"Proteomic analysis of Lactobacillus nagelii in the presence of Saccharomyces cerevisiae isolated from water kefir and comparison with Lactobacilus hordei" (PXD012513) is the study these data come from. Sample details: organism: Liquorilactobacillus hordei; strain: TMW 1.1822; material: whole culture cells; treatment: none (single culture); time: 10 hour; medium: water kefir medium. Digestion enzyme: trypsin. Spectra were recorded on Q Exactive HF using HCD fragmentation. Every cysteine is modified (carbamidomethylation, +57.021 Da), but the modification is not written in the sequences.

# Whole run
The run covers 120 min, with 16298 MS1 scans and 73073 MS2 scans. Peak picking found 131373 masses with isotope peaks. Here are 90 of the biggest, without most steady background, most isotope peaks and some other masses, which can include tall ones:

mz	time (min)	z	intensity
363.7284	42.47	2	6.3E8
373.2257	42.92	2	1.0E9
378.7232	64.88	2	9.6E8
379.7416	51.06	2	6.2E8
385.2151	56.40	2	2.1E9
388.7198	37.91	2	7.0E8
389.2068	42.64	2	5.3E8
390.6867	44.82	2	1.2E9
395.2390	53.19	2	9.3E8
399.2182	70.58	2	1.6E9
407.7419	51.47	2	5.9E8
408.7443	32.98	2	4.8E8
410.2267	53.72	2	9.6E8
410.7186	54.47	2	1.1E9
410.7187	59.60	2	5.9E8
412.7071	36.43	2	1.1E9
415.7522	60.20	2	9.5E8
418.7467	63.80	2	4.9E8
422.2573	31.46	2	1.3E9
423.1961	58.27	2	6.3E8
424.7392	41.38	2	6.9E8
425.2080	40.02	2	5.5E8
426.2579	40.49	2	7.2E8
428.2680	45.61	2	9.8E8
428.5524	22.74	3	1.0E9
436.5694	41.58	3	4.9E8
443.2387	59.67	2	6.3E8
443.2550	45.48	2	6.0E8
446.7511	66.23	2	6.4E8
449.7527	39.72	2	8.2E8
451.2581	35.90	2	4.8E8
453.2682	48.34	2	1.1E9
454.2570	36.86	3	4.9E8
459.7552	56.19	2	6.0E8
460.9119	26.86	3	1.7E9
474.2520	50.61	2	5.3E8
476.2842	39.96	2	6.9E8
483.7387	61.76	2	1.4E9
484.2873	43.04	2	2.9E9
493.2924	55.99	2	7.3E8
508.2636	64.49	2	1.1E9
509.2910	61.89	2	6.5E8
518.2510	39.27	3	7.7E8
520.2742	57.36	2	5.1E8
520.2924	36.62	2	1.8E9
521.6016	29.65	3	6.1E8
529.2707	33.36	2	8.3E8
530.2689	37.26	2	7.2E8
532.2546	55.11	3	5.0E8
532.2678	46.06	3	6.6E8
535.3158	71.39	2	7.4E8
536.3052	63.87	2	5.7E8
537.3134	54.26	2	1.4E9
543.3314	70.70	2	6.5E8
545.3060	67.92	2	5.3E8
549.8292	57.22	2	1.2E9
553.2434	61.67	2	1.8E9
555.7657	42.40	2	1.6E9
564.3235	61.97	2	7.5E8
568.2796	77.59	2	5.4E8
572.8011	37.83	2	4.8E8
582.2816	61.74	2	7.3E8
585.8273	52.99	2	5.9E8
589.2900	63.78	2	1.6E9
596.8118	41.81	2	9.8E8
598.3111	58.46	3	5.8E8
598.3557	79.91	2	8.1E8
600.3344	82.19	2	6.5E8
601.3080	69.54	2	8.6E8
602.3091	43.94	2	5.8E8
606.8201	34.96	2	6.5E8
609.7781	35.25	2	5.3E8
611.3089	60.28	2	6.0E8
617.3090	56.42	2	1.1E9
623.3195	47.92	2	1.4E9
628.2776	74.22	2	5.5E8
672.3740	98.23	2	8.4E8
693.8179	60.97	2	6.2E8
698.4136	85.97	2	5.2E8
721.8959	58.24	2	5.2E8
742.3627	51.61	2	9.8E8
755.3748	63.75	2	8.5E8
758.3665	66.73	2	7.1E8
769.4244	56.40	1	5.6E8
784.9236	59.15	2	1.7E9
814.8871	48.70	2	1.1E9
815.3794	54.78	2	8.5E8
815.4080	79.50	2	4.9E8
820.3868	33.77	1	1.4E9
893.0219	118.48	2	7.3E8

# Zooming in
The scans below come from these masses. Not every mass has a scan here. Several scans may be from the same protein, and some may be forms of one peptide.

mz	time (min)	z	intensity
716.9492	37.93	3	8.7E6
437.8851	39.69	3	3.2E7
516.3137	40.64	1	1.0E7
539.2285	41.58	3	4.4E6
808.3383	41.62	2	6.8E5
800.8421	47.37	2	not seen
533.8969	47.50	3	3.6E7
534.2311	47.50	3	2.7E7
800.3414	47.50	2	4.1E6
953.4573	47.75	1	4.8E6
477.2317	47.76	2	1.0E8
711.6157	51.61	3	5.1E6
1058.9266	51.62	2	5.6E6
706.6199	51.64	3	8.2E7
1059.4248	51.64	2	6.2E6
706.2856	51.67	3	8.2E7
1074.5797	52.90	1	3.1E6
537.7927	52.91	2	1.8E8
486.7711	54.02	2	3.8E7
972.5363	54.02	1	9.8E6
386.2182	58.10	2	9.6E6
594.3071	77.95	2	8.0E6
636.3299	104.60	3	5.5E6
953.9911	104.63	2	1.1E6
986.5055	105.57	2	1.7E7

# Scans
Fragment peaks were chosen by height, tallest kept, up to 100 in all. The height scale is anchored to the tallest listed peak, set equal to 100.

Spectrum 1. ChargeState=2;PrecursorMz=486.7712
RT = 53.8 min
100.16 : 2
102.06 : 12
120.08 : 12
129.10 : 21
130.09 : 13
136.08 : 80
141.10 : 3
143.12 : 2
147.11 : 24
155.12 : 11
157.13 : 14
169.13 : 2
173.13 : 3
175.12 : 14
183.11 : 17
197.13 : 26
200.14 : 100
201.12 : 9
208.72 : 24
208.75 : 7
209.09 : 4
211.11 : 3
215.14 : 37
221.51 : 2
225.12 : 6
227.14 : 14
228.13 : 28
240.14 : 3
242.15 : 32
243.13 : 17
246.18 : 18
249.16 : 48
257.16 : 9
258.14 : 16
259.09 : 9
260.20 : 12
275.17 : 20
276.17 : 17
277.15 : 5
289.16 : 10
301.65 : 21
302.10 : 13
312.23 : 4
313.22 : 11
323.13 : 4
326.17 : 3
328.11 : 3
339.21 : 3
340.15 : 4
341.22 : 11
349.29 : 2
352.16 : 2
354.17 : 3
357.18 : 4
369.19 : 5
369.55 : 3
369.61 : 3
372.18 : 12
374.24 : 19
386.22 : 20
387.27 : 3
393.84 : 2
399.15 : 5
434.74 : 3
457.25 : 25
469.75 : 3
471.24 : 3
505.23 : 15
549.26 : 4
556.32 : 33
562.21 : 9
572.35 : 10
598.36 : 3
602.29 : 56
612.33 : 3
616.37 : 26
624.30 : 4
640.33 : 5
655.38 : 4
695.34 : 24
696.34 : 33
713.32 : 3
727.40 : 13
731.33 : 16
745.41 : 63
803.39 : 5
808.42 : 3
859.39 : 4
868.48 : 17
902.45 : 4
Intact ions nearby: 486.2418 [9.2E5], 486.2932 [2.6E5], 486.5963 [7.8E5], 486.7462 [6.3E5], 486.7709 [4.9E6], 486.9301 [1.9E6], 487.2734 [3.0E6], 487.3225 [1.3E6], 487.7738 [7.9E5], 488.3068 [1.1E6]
Likeliest peptide: NLEEIVQK (0.95)
Source protein: Exodeoxyribonuclease 7 small subunit (xseB, A0A3S6QPF1, Liquorilactobacillus hordei)
Interpreted peaks:
  102.06 immonium E
  129.10 y1-H2O+
  130.09 y1-NH3+
  147.11 y1+
  200.14 a2+
  211.11 b2-NH3+
  228.13 b2+
  257.16 y2-H2O+
  258.14 y2-NH3+
  275.17 y2+
  340.15 b3-NH3+
  341.22 IVQ internal
  354.17 LEE-H2O internal
  357.18 b3+
  372.18 LEE internal
  374.24 y3+
  471.24 EEIV internal
  598.36 y5-H2O+
  616.37 y5+
  727.40 y6-H2O+
  745.41 y6+
  808.42 b7-H2O+
Looks chimeric with: KIPDDAYVVAPNR/3 at m/z 486.60, with y1+ 175.12, y2+ 289.16, y3+ 386.22, y4+ 457.25, y5+ 556.32, b6+ 640.33, y6+ 655.38, b7+ 803.39

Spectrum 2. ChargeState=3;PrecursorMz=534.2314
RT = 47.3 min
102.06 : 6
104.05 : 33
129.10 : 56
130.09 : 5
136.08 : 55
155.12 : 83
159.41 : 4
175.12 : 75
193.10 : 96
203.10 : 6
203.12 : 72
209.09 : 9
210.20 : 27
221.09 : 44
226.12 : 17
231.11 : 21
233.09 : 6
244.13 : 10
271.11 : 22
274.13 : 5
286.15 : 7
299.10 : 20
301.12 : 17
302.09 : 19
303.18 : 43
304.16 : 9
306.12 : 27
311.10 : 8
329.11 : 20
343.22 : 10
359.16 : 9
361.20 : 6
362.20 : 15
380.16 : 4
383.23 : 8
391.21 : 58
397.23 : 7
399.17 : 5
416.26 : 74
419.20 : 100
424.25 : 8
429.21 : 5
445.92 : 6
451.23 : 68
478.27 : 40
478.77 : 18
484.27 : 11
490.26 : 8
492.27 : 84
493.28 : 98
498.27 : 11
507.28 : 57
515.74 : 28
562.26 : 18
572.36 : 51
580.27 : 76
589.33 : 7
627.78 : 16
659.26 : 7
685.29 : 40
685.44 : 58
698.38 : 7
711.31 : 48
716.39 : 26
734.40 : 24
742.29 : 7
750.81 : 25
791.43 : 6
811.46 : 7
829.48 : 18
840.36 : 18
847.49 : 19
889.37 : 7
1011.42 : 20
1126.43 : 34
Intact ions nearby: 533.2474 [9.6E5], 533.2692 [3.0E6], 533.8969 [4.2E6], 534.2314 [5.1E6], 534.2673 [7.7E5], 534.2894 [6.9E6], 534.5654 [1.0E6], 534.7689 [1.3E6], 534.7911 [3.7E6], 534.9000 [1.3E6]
Likeliest peptide: VMDKDGNEMEFER as its M+1 isotope (0.99)
Source protein: Exodeoxyribonuclease 7 small subunit (xseB, A0A3S6QPF1, Liquorilactobacillus hordei)
Interpreted peaks:
  102.06 immonium E
  104.05 immonium M
  175.12 y1+
  203.12 a2+
  226.12 y3++
  231.11 b2+
  286.15 y2-H2O+
  304.16 y2+
  359.16 DKD internal
  451.23 y3+
  562.26 y4-H2O+
  580.27 y4+
  627.78 y10++
  685.29 y11++
  711.31 y5+
  742.29 y12-NH3++
  750.81 y12++
  840.36 y6+
  889.37 b8+
  1011.42 y8+
  1126.43 y9+

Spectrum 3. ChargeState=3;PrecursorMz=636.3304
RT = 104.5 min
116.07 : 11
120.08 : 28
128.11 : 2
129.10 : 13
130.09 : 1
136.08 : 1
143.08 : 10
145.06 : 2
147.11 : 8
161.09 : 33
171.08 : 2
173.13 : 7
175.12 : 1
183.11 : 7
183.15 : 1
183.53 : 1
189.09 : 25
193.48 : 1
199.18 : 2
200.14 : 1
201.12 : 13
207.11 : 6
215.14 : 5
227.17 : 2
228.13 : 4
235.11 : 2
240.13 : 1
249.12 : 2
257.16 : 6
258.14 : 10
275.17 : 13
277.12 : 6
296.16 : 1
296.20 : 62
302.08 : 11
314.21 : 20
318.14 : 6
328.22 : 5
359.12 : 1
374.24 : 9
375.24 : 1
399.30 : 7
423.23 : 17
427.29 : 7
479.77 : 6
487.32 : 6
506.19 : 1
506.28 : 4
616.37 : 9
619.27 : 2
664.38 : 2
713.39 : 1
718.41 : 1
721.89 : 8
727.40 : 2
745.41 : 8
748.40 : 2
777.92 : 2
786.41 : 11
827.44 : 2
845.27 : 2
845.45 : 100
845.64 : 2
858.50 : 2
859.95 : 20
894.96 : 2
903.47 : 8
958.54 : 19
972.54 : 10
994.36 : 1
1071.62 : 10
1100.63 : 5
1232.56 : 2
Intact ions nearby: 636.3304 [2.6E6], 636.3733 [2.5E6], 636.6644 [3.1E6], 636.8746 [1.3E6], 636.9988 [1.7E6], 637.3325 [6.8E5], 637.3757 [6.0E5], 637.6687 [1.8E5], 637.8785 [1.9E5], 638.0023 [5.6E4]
Compared with scan 1, this peptide measures about 934.44 Da heavier. Recurring here: that scan's y1+, y2+, y3+, y5+ and y6+.
Likeliest peptide: TSFEDNLKNLEEIVQK (0.99)
Source protein: Exodeoxyribonuclease 7 small subunit (xseB, A0A3S6QPF1, Liquorilactobacillus hordei)
Interpreted peaks:
  120.08 immonium F
  129.10 y1-H2O+
  130.09 y1-NH3+
  147.11 y1+
  161.09 a2+
  171.08 b2-H2O+
  189.09 b2+
  257.16 y2-H2O+
  258.14 y2-NH3+
  275.17 y2+
  318.14 b3-H2O+
  374.24 y3+
  487.32 y4+
  506.19 FEDN internal
  616.37 y5+
  664.38 y11++
  713.39 y12-NH3++
  721.89 y12++
  727.40 y6-H2O+
  745.41 y6+
  786.41 y13++
  858.50 y7+
  859.95 y14++
  894.96 y15-NH3++
  903.47 y15++
  972.54 y8+
  1100.63 y9+

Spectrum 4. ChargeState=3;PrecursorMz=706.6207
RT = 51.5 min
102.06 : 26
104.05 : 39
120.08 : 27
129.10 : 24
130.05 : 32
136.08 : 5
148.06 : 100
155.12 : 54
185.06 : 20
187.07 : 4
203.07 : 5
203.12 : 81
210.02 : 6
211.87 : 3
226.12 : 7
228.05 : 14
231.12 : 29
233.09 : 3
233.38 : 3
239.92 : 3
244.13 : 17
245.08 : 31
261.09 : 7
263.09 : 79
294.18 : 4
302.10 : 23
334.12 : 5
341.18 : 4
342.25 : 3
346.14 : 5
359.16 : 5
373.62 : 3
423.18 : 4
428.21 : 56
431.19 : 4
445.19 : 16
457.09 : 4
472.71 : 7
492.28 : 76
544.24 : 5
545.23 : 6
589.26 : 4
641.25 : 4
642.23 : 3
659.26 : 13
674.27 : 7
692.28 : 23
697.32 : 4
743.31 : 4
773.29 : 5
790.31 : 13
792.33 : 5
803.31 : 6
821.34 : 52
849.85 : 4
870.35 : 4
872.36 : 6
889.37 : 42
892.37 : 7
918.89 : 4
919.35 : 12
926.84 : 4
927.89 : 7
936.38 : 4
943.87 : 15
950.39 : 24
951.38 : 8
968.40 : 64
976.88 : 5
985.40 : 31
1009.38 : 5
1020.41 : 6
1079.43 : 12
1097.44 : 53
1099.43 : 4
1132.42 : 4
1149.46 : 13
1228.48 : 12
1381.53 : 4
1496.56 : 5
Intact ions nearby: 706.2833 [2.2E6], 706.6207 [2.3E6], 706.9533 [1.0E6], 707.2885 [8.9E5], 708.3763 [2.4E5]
Likeliest peptide: VMDKDGNEMEFERDSADE as its M+1 isotope (0.99)
Source protein: Exodeoxyribonuclease 7 small subunit (xseB, A0A3S6QPF1, Liquorilactobacillus hordei)
Interpreted peaks:
  102.06 immonium E
  104.05 immonium M
  120.08 immonium F
  130.05 y1-H2O+
  148.06 y1+
  185.06 DS-H2O internal
  187.07 AD internal
  203.07 DS internal
  203.12 a2+
  231.12 b2+
  233.09 EM-CO internal
  244.13 DK internal
  245.08 y2-H2O+
  261.09 EM internal
  263.09 y2+
  334.12 y3+
  346.14 b3+
  359.16 DKD internal
  445.19 b8++
  674.27 y6-H2O+
  743.31 b7-NH3+
  803.31 y7-H2O+
  889.37 b8+
  892.37 b15++
  918.89 b16-H2O++
  927.89 b16++
  943.87 y16++
  950.39 y8-H2O+
  951.38 y8-NH3+
  968.40 y8+
  976.88 b17-NH3++
  985.40 b17++
  1009.38 y17++
  1020.41 b9+
  1079.43 y9-H2O+
  1097.44 y9+
  1149.46 b10+
  1228.48 y10+

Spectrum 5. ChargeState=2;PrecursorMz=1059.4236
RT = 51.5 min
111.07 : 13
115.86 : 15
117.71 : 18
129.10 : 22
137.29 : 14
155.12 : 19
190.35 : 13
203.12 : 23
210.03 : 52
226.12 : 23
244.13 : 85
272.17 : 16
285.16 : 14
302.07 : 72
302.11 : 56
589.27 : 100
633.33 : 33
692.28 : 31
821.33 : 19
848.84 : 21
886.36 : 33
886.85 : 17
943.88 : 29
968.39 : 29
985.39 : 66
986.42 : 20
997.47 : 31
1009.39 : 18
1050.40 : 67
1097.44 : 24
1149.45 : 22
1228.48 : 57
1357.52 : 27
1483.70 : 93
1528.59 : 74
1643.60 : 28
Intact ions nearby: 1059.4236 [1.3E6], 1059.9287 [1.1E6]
Likeliest peptide: VMDKDGNEMEFERDSADE as its M+1 isotope (0.99)
Source protein: Exodeoxyribonuclease 7 small subunit (xseB, A0A3S6QPF1, Liquorilactobacillus hordei)
Interpreted peaks:
  203.12 a2+
  244.13 DK internal
  589.27 b5+
  692.28 y6+
  821.33 y7+
  848.84 b14++
  886.36 y15++
  943.88 y16++
  968.39 y8+
  985.39 b17++
  1009.39 y17++
  1050.40 prec-NH3++
  1097.44 y9+
  1149.45 b10+
  1228.48 y10+
  1357.52 y11+
  1528.59 y13+
  1643.60 y14+

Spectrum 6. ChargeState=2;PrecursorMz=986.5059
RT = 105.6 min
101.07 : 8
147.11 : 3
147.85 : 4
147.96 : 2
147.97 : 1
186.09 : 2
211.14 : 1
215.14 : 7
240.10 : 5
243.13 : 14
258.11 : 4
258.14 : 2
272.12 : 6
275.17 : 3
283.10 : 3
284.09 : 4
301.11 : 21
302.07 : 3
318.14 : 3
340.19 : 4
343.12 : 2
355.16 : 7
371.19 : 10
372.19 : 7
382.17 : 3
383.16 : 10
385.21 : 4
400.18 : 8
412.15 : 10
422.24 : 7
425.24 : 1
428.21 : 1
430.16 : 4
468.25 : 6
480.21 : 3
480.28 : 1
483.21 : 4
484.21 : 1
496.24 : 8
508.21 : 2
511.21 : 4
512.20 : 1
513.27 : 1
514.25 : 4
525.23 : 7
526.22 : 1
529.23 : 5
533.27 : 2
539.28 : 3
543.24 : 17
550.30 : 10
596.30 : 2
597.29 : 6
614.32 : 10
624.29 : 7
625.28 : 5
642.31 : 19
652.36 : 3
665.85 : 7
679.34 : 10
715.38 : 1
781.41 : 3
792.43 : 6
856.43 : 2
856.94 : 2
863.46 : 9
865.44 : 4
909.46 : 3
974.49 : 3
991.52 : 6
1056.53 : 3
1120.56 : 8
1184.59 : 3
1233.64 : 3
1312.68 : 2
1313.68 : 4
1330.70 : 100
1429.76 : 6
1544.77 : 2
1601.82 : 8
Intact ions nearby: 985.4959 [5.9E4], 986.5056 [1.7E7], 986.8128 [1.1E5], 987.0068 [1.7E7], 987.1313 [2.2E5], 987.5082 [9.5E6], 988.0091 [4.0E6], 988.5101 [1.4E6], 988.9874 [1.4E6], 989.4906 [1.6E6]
Likeliest peptide: LEQGDVPLEQALEQFQK (0.99)
Source protein: Exodeoxyribonuclease 7 small subunit (xseB, A0A3S6QPF1, Liquorilactobacillus hordei)
Interpreted peaks:
  101.07 immonium Q
  147.11 y1+
  186.09 QG internal
  211.14 PL internal
  215.14 a2+
  240.10 EQ-H2O internal
  243.13 b2+
  258.11 EQ internal
  258.14 y2-NH3+
  272.12 GDV internal
  275.17 y2+
  301.11 QGD internal
  371.19 b3+
  400.18 QGDV internal
  422.24 y3+
  425.24 DVPL internal
  428.21 b4+
  430.16 EQGD internal
  468.25 PLEQ internal
  525.23 b5-H2O+
  526.22 b5-NH3+
  533.27 y4-NH3+
  539.28 PLEQA internal
  543.24 b5+
  550.30 y4+
  614.32 a6+
  624.29 b6-H2O+
  625.28 b6-NH3+
  642.31 b6+
  652.36 PLEQAL internal
  665.85 y11++
  679.34 y5+
  715.38 y12++
  792.43 y6+
  856.43 y15-H2O++
  856.94 y15-NH3++
  863.46 y7+
  865.44 y15++
  974.49 y8-NH3+
  991.52 y8+
  1120.56 y9+
  1233.64 y10+
  1312.68 y11-H2O+
  1313.68 y11-NH3+
  1330.70 y11+
  1429.76 y12+
  1601.82 y14+

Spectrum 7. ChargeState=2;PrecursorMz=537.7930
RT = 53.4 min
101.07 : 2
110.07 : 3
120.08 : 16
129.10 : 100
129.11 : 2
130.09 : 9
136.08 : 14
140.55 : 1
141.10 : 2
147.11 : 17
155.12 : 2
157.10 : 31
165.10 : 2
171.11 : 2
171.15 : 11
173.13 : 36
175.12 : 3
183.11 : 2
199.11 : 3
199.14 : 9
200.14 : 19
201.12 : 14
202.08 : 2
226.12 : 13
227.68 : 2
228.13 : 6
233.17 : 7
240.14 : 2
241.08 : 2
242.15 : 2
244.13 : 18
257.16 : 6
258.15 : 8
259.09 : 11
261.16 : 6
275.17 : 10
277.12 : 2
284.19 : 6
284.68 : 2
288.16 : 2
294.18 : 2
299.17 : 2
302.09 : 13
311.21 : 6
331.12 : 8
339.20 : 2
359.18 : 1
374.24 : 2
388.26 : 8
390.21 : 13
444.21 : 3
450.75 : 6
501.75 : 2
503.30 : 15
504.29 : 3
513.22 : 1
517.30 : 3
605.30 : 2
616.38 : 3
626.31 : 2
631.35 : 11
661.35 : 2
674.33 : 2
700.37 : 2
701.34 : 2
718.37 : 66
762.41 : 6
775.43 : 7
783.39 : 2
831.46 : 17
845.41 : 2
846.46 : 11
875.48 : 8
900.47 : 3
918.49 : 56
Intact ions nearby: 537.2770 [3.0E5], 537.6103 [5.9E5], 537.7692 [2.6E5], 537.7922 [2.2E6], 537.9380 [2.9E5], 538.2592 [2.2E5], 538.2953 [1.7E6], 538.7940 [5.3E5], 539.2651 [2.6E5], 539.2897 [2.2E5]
Likeliest peptide: GVSLSNELQK (0.99)
Source protein: Exodeoxyribonuclease 7 small subunit (xseB, A0A3S6QPF1, Liquorilactobacillus hordei)
Interpreted peaks:
  101.07 immonium Q
  129.10 a2+
  130.09 y1-NH3+
  147.11 y1+
  157.10 b2+
  173.13 SL-CO internal
  183.11 SL-H2O internal
  201.12 SL internal
  202.08 SN internal
  226.12 b3-H2O+
  242.15 LQ internal
  244.13 b3+
  257.16 y2-H2O+
  258.15 y2-NH3+
  275.17 y2+
  288.16 SLS internal
  331.12 SNE internal
  339.20 b4-H2O+
  388.26 y3+
  444.21 LSNE internal
  450.75 y8-H2O++
  517.30 y4+
  631.35 y5+
  700.37 y6-H2O+
  701.34 y6-NH3+
  718.37 y6+
  783.39 b8-NH3+
  831.46 y7+
  900.47 y8-H2O+
  918.49 y8+

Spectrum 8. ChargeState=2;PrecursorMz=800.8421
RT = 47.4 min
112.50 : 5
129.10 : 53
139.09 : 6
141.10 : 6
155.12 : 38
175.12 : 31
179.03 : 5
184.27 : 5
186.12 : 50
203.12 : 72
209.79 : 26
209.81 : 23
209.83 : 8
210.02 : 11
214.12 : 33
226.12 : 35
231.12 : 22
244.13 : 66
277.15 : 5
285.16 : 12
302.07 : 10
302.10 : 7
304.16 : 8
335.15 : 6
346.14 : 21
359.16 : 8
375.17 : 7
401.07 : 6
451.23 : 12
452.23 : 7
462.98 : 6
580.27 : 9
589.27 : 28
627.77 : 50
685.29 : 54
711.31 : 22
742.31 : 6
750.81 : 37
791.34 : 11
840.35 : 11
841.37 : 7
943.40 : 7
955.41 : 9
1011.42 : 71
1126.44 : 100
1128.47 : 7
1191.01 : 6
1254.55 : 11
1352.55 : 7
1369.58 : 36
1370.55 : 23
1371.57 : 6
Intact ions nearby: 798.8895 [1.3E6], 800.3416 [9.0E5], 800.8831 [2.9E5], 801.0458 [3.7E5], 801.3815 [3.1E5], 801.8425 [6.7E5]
Likeliest peptide: VMDKDGNEMEFER as its M+1 isotope (0.99)
Source protein: Exodeoxyribonuclease 7 small subunit (xseB, A0A3S6QPF1, Liquorilactobacillus hordei)
Interpreted peaks:
  175.12 y1+
  203.12 a2+
  231.12 b2+
  244.13 DK internal
  304.16 y2+
  346.14 b3+
  359.16 DKD internal
  451.23 y3+
  580.27 y4+
  589.27 b5+
  627.77 y10++
  685.29 y11++
  711.31 y5+
  750.81 y12++
  791.34 prec-H2O++
  840.35 y6+
  1011.42 y8+
  1126.44 y9+
  1254.55 y10+
  1352.55 y11-NH3+
  1369.58 y11+

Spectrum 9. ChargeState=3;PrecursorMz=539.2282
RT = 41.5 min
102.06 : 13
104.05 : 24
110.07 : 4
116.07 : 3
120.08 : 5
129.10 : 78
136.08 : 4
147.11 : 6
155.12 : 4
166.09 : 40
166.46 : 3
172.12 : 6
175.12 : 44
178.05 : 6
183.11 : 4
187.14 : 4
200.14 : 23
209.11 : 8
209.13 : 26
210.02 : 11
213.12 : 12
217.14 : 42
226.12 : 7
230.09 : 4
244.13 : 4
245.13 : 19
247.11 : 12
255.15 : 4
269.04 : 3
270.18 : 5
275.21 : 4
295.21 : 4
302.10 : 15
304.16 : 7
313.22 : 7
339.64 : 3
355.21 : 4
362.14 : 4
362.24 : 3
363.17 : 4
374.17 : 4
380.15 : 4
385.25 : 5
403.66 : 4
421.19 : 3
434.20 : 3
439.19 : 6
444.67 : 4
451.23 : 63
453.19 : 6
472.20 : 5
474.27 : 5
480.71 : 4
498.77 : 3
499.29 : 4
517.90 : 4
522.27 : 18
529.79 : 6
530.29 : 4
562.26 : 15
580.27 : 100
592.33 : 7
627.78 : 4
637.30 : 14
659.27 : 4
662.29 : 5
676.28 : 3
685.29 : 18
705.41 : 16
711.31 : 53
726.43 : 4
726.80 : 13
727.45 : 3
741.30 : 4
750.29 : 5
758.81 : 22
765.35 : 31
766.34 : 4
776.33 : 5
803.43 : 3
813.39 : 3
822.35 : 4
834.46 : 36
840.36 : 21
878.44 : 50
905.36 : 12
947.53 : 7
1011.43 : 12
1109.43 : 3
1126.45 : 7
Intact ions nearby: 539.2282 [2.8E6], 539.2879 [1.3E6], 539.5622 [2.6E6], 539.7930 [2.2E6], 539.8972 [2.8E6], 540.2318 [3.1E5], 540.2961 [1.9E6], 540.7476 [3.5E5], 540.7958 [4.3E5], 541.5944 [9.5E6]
Likeliest peptide: VM(ox)DKDGNEMEFER (0.99)
Source protein: Exodeoxyribonuclease 7 small subunit (xseB, A0A3S6QPF1, Liquorilactobacillus hordei)
Interpreted peaks:
  102.06 immonium E
  104.05 immonium M
  120.08 immonium F
  175.12 y1+
  183.11 b2-CH4SO+
  226.12 y3++
  244.13 DK internal
  247.11 b2+
  304.16 y2+
  362.14 b3+
  380.15 b7-NH3++
  434.20 y3-NH3+
  444.67 b8-NH3++
  451.23 y3+
  453.19 b8++
  562.26 y4-H2O+
  580.27 y4+
  627.78 y10++
  662.29 b6+
  676.28 y11-H2O++
  685.29 y11++
  711.31 y5+
  726.80 y12-CH4SO++
  750.29 y12-NH3++
  758.81 y12++
  776.33 b7+
  822.35 y6-H2O+
  840.36 y6+
  905.36 b8+
  1011.43 y8+
  1109.43 y9-NH3+
  1126.45 y9+

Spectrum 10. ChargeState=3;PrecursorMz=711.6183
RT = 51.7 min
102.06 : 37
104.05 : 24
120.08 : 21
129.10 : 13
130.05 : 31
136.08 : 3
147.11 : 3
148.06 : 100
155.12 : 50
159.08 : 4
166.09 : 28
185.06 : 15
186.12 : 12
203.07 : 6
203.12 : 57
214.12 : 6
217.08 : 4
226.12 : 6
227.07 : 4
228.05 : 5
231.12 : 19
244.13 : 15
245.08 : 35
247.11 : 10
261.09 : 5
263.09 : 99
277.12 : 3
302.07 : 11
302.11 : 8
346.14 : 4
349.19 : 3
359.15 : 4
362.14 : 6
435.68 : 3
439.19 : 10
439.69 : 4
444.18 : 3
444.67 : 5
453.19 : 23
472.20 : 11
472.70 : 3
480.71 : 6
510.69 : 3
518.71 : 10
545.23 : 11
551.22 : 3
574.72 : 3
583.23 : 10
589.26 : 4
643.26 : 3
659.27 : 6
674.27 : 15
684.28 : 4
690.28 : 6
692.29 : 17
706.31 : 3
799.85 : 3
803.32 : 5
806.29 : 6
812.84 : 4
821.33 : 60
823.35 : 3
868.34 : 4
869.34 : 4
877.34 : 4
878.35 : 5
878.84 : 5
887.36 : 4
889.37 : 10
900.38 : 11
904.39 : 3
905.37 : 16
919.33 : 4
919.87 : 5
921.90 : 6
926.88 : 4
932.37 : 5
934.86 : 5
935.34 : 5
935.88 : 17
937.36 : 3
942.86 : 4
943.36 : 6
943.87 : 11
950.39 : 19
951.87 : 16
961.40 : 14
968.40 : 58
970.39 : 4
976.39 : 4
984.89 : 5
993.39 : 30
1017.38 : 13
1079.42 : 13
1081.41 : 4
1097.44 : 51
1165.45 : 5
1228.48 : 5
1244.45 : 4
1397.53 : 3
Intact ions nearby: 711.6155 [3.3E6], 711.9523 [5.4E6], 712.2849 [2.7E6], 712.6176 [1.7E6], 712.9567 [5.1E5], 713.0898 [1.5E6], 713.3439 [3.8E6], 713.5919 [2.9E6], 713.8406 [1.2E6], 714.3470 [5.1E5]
Relative to scan 9, this peptide measures about 517.17 Da heavier. The peaks in common include that scan's b2+, b3+, b8+ and b8++. Shifted by that mass: scan 9's y1+ to 692.29 (y6+ here), y2+ to 821.33 (y7+ here), y3+ to 968.40 (y8+ here), y4+ to 1097.44 (y9+ here), y5+ to 1228.48 (y10+ here).
Likeliest peptide: VM(ox)DKDGNEMEFERDSADE (0.95)
Source protein: Exodeoxyribonuclease 7 small subunit (xseB, A0A3S6QPF1, Liquorilactobacillus hordei)
Interpreted peaks:
  102.06 immonium E
  104.05 immonium M
  120.08 immonium F
  130.05 y1-H2O+
  148.06 y1+
  159.08 SA internal
  185.06 DS-H2O internal
  203.07 DS internal
  244.13 DK internal
  245.08 y2-H2O+
  247.11 b2+
  261.09 EM internal
  263.09 y2+
  277.12 EF internal
  359.15 DKD internal
  362.14 b3+
  444.18 b8-H2O++
  444.67 b8-NH3++
  453.19 b8++
  518.71 b9++
  574.72 b10-NH3++
  583.23 b10++
  674.27 y6-H2O+
  690.28 prec-CH4SO+++
  692.29 y6+
  803.32 y7-H2O+
  821.33 y7+
  877.34 y15-H2O++
  887.36 b8-H2O+
  900.38 b15++
  905.37 b8+
  926.88 b16-H2O++
  934.86 y16-H2O++
  935.34 y16-NH3++
  935.88 b16++
  943.87 y16++
  950.39 y8-H2O+
  968.40 y8+
  984.89 b17-NH3++
  993.39 b17++
  1017.38 y17++
  1079.42 y9-H2O+
  1097.44 y9+
  1165.45 b10+
  1228.48 y10+

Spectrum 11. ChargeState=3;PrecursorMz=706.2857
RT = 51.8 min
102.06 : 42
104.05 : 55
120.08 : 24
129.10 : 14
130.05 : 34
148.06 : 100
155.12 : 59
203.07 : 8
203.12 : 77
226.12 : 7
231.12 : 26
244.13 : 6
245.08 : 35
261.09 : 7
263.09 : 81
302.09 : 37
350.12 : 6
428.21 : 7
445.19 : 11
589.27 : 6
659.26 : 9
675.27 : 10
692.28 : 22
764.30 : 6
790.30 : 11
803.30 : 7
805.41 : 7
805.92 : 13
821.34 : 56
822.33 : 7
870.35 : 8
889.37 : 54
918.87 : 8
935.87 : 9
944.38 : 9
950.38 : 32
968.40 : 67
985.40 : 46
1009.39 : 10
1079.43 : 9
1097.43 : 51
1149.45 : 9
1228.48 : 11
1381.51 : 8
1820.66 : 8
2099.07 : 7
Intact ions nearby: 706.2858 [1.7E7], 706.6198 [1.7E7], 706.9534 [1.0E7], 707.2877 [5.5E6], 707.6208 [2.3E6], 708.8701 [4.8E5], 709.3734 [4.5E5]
Relative to scan 10, the neutral mass is about 16.00 Da lighter. The peaks in common include that scan's y1+, y2+, y6+, y7+, y8+, y9+ and y10+. Shifted by that mass, divided by the ion's charge: scan 10's b2+ to 231.12, b8+ to 889.37, b8++ to 445.19, b10+ to 1149.45, b17++ to 985.40.
Likeliest peptide: VMDKDGNEMEFERDSADE (0.99)
Source protein: Exodeoxyribonuclease 7 small subunit (xseB, A0A3S6QPF1, Liquorilactobacillus hordei)
Interpreted peaks:
  102.06 immonium E
  104.05 immonium M
  120.08 immonium F
  130.05 y1-H2O+
  148.06 y1+
  203.07 DS internal
  203.12 a2+
  231.12 b2+
  244.13 DK internal
  245.08 y2-H2O+
  261.09 EM internal
  263.09 y2+
  445.19 b8++
  589.27 b5+
  692.28 y6+
  803.30 y7-H2O+
  821.34 y7+
  889.37 b8+
  918.87 b16-H2O++
  950.38 y8-H2O+
  968.40 y8+
  985.40 b17++
  1009.39 y17++
  1079.43 y9-H2O+
  1097.43 y9+
  1149.45 b10+
  1228.48 y10+

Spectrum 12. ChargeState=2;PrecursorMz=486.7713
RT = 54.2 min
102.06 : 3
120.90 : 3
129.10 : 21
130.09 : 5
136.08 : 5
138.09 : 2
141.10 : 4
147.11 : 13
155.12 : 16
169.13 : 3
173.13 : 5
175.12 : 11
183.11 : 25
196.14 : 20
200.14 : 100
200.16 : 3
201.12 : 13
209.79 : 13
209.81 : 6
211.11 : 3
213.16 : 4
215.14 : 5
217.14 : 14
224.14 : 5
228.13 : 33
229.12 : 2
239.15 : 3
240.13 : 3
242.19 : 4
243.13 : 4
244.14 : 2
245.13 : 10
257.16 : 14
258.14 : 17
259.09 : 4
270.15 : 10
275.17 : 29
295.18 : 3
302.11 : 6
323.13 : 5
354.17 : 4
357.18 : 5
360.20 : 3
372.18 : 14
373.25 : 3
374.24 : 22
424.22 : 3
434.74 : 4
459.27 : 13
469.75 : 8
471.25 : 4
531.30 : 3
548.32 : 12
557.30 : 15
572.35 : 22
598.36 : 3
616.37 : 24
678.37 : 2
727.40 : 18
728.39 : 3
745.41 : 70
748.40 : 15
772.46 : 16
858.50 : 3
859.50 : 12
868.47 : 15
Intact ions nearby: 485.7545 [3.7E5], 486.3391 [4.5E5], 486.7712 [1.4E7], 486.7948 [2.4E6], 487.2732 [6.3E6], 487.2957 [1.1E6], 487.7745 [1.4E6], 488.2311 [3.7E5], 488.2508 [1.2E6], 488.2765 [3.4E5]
Same precursor as scan 1 and at about the same time. The peaks in common include that scan's b2+, b3+, y1+, y2+, y3+, y5+ and y6+.
Likeliest peptide: NLEEIVQK (0.99)
Source protein: Exodeoxyribonuclease 7 small subunit (xseB, A0A3S6QPF1, Liquorilactobacillus hordei)
Interpreted peaks:
  102.06 immonium E
  129.10 y1-H2O+
  130.09 y1-NH3+
  147.11 y1+
  200.14 a2+
  211.11 b2-NH3+
  213.16 IV internal
  215.14 LE-CO internal
  228.13 b2+
  243.13 LE internal
  257.16 y2-H2O+
  258.14 y2-NH3+
  259.09 EE internal
  275.17 y2+
  354.17 LEE-H2O internal
  357.18 b3+
  372.18 LEE internal
  374.24 y3+
  471.25 EEIV internal
  598.36 y5-H2O+
  616.37 y5+
  727.40 y6-H2O+
  745.41 y6+
  858.50 y7+
Looks chimeric with: ISSIIVANR/2 at m/z 486.80, with y1+ 175.12, b2+ 201.12, y4+ 459.27, y5+ 572.35, y7+ 772.46, y8+ 859.50

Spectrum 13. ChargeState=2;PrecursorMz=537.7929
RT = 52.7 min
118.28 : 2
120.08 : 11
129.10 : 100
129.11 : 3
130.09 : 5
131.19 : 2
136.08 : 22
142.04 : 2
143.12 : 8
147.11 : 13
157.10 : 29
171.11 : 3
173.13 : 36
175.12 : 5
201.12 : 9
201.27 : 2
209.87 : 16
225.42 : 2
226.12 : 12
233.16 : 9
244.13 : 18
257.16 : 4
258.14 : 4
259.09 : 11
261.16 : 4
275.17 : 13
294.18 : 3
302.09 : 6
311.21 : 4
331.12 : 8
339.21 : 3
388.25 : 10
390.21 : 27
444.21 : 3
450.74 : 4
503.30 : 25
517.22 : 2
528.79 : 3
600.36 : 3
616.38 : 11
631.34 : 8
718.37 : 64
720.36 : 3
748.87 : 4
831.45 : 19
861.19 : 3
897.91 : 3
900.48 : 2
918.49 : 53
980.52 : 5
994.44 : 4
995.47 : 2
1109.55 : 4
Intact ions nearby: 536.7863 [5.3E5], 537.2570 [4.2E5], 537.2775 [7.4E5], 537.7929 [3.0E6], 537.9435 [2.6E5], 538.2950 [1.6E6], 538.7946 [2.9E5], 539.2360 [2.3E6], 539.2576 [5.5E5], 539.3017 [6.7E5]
The same precursor as scan 7. Recurring here: scan 7's b3+, y1+, y2+, y3+, y5+, y6+, y7+ and y8+.
Likeliest peptide: GVSLSNELQK (0.99)
Source protein: Exodeoxyribonuclease 7 small subunit (xseB, A0A3S6QPF1, Liquorilactobacillus hordei)
Interpreted peaks:
  129.10 a2+
  130.09 y1-NH3+
  147.11 y1+
  157.10 b2+
  173.13 SL-CO internal
  201.12 SL internal
  226.12 b3-H2O+
  244.13 b3+
  257.16 y2-H2O+
  258.14 y2-NH3+
  275.17 y2+
  331.12 SNE internal
  339.21 b4-H2O+
  388.25 y3+
  444.21 LSNE internal
  450.74 y8-H2O++
  528.79 prec-H2O++
  631.34 y5+
  718.37 y6+
  831.45 y7+
  900.48 y8-H2O+
  918.49 y8+
Looks chimeric with: IGSDKEGGSYLLSQR/3 at m/z 537.28, with b2+ 171.11, y1+ 175.12, y3+ 390.21, y4+ 503.30, y5+ 616.38, y9+ 980.52, y10+ 1109.55

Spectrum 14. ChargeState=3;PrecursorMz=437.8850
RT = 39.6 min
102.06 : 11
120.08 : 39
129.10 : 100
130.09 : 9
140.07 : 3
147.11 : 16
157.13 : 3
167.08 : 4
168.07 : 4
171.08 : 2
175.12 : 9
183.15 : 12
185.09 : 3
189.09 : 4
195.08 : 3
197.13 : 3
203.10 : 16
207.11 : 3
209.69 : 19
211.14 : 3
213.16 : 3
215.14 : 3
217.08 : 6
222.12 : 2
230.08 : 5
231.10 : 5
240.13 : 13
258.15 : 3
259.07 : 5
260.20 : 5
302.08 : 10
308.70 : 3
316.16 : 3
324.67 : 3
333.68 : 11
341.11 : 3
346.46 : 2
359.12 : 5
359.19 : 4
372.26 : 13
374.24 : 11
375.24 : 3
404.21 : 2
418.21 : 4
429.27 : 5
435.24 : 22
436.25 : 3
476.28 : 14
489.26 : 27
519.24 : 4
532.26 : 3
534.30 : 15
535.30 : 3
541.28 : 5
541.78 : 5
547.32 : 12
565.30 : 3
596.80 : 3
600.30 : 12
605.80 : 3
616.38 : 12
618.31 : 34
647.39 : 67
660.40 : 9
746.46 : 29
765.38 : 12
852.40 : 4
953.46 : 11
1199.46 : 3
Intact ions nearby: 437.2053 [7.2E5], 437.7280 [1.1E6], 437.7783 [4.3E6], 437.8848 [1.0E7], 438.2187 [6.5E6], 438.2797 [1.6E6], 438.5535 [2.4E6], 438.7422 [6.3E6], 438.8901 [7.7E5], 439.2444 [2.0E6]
Likeliest peptide: TEKTSFEDNLK (0.99)
Source protein: Exodeoxyribonuclease 7 small subunit (xseB, A0A3S6QPF1, Liquorilactobacillus hordei)
Interpreted peaks:
  102.06 immonium E
  120.08 immonium F
  129.10 y1-H2O+
  130.09 y1-NH3+
  147.11 y1+
  203.10 a2+
  231.10 b2+
  260.20 y2+
  341.11 EDN-H2O internal
  359.12 EDN internal
  359.19 b3+
  374.24 y3+
  489.26 y4+
  541.28 y9++
  541.78 y9++ 13C
  596.80 y10-H2O++
  600.30 y5-H2O+
  605.80 y10++
  618.31 y5+
  765.38 y6+
  852.40 y7+
  953.46 y8+

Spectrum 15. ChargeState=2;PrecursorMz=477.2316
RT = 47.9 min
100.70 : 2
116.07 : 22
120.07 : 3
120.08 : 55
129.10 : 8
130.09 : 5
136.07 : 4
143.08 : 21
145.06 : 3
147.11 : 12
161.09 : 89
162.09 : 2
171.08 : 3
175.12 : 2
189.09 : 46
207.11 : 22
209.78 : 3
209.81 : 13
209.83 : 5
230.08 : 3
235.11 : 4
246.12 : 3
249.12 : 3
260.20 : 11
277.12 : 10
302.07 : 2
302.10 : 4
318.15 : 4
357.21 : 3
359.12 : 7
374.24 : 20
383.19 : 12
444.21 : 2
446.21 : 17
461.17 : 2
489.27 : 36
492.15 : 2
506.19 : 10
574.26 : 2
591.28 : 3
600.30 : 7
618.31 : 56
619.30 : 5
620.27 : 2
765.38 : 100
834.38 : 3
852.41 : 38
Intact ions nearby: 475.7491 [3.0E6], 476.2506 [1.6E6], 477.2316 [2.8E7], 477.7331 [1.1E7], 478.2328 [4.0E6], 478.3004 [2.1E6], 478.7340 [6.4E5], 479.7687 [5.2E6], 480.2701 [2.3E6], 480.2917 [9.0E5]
Compared with scan 14, this peptide measures about 358.18 Da lighter. Shared peaks include that scan's y1+, y2+, y3+, y4+, y5+, y6+ and y7+.
Likeliest peptide: TSFEDNLK (0.99)
Source protein: Exodeoxyribonuclease 7 small subunit (xseB, A0A3S6QPF1, Liquorilactobacillus hordei)
Interpreted peaks:
  120.08 immonium F
  129.10 y1-H2O+
  130.09 y1-NH3+
  147.11 y1+
  161.09 a2+
  171.08 b2-H2O+
  189.09 b2+
  207.11 SF-CO internal
  230.08 DN internal
  235.11 SF internal
  249.12 FE-CO internal
  260.20 y2+
  277.12 FE internal
  318.15 b3-H2O+
  357.21 y3-NH3+
  359.12 EDN internal
  374.24 y3+
  383.19 y6++
  489.27 y4+
  506.19 FEDN internal
  600.30 y5-H2O+
  618.31 y5+
  765.38 y6+
  852.41 y7+

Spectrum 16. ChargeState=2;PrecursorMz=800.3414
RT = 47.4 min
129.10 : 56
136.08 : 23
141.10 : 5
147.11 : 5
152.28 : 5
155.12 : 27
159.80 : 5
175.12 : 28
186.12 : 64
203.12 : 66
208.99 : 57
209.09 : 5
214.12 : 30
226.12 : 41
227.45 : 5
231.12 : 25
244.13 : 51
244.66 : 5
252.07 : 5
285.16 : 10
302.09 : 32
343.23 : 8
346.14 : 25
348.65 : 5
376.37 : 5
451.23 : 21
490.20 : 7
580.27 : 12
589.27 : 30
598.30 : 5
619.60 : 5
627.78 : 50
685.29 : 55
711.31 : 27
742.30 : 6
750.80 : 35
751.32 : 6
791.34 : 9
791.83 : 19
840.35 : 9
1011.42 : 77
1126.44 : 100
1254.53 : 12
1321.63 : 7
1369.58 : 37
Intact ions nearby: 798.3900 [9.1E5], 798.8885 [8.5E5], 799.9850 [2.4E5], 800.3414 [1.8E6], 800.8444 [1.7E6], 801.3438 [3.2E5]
Against scan 9, the neutral mass is about 15.99 Da lighter. Recurring here: scan 9's y3+, y4+, y5+, y6+, y8+, y9+, y10++ and y11++. Moved by the same mass, divided by the ion's charge: scan 9's b2+ to 231.12, b3+ to 346.14, y12++ to 750.80.
Likeliest peptide: VMDKDGNEMEFER (0.99)
Source protein: Exodeoxyribonuclease 7 small subunit (xseB, A0A3S6QPF1, Liquorilactobacillus hordei)
Interpreted peaks:
  175.12 y1+
  203.12 a2+
  231.12 b2+
  244.13 DK internal
  346.14 b3+
  451.23 y3+
  490.20 MDKD internal
  580.27 y4+
  589.27 b5+
  627.78 y10++
  685.29 y11++
  711.31 y5+
  742.30 y12-NH3++
  750.80 y12++
  791.34 prec-H2O++
  791.83 prec-NH3++
  840.35 y6+
  1011.42 y8+
  1126.44 y9+
  1254.53 y10+
  1369.58 y11+

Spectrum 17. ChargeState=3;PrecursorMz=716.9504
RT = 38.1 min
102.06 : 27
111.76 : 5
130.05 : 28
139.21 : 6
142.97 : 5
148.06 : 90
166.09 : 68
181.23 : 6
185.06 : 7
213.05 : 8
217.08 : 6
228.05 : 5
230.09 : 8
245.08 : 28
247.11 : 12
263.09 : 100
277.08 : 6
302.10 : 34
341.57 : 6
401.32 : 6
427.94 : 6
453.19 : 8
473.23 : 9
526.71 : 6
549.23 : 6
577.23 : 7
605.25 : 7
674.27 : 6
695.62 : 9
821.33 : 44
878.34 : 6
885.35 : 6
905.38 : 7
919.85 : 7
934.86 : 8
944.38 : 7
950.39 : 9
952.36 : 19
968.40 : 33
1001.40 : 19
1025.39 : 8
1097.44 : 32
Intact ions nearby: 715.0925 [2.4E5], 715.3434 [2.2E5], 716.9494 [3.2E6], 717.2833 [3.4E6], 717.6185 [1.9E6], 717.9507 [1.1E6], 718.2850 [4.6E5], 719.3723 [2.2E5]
Compared with scan 10, this peptide measures about 16.00 Da heavier. Shared peaks include that scan's b2+, b8+, b8++, y1+, y2+, y7+, y8+ and y9+. Moved by the same mass, divided by the ion's charge: that scan's b9++ to 526.71, b17++ to 1001.40, y17++ to 1025.39.
Likeliest peptide: VM(ox)DKDGNEM(ox)EFERDSADE (0.99)
Source protein: Exodeoxyribonuclease 7 small subunit (xseB, A0A3S6QPF1, Liquorilactobacillus hordei)
Interpreted peaks:
  102.06 immonium E
  130.05 y1-H2O+
  148.06 y1+
  245.08 y2-H2O+
  247.11 b2+
  263.09 y2+
  277.08 EM(ox) internal
  453.19 b8++
  526.71 b9++
  549.23 y9++
  605.25 b5+
  674.27 y6-H2O+
  695.62 prec-CH4SO+++
  821.33 y7+
  885.35 y15-H2O++
  905.38 b8+
  950.39 y8-H2O+
  968.40 y8+
  1001.40 b17++
  1025.39 y17++
  1097.44 y9+

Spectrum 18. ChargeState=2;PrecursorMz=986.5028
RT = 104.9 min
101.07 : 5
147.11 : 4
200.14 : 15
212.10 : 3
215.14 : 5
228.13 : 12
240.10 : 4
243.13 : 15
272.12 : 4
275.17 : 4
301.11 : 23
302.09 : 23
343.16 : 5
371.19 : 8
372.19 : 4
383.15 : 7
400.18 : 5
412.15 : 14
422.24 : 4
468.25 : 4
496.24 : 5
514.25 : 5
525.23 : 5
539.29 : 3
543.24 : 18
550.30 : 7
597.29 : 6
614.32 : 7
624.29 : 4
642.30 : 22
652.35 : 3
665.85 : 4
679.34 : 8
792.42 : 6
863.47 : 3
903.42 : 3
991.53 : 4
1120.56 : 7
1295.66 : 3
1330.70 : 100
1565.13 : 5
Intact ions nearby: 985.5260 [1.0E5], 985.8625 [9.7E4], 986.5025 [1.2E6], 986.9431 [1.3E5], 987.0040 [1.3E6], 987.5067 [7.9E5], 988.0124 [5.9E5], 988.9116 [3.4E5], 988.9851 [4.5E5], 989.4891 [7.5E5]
Same precursor as scan 6. Shared peaks include scan 6's y4+, y5+, y6+, y7+, y8+, y9+, y11+ and y11++.
Likeliest peptide: LEQGDVPLEQALEQFQK (0.99)
Source protein: Exodeoxyribonuclease 7 small subunit (xseB, A0A3S6QPF1, Liquorilactobacillus hordei)
Interpreted peaks:
  101.07 immonium Q
  147.11 y1+
  215.14 a2+
  243.13 b2+
  272.12 GDV internal
  275.17 y2+
  301.11 QGD internal
  371.19 b3+
  400.18 QGDV internal
  422.24 y3+
  468.25 PLEQ internal
  525.23 b5-H2O+
  543.24 b5+
  550.30 y4+
  614.32 a6+
  624.29 b6-H2O+
  642.30 b6+
  665.85 y11++
  679.34 y5+
  792.42 y6+
  863.47 y7+
  991.53 y8+
  1120.56 y9+
  1330.70 y11+

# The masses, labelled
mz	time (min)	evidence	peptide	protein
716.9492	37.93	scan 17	VM(ox)DKDGNEM(ox)EFERDSADE	xseB
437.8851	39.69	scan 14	TEKTSFEDNLK	xseB
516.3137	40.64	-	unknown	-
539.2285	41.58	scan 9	VM(ox)DKDGNEMEFER	xseB
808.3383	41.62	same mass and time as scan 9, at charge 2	VM(ox)DKDGNEMEFER	xseB
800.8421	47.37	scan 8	VMDKDGNEMEFER as its M+1 isotope	xseB
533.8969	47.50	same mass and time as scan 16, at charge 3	VMDKDGNEMEFER	xseB
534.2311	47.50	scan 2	VMDKDGNEMEFER as its M+1 isotope	xseB
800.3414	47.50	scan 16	VMDKDGNEMEFER	xseB
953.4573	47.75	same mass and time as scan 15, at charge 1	TSFEDNLK	xseB
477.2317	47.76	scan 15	TSFEDNLK	xseB
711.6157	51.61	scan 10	VM(ox)DKDGNEMEFERDSADE	xseB
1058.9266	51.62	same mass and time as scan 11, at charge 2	VMDKDGNEMEFERDSADE	xseB
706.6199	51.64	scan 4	VMDKDGNEMEFERDSADE as its M+1 isotope	xseB
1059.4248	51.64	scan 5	VMDKDGNEMEFERDSADE as its M+1 isotope	xseB
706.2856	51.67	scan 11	VMDKDGNEMEFERDSADE	xseB
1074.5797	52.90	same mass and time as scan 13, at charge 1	GVSLSNELQK	xseB
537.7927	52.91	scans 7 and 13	GVSLSNELQK	xseB
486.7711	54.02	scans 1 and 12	NLEEIVQK	xseB
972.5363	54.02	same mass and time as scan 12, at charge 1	NLEEIVQK	xseB
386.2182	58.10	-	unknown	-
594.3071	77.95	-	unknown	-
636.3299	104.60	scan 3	TSFEDNLKNLEEIVQK	xseB
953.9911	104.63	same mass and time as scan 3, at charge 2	TSFEDNLKNLEEIVQK	xseB
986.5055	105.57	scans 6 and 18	LEQGDVPLEQALEQFQK	xseB

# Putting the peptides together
- Scans 1, 2, 3, 4, 5, 6, 7, 8, 9, 10, 11, 12, 13, 14, 15, 16, 17 and 18: 8 peptides of Exodeoxyribonuclease 7 small subunit (xseB, A0A3S6QPF1, Liquorilactobacillus hordei). These scans cover residues 2-47 and 59-76 of its 76 residues.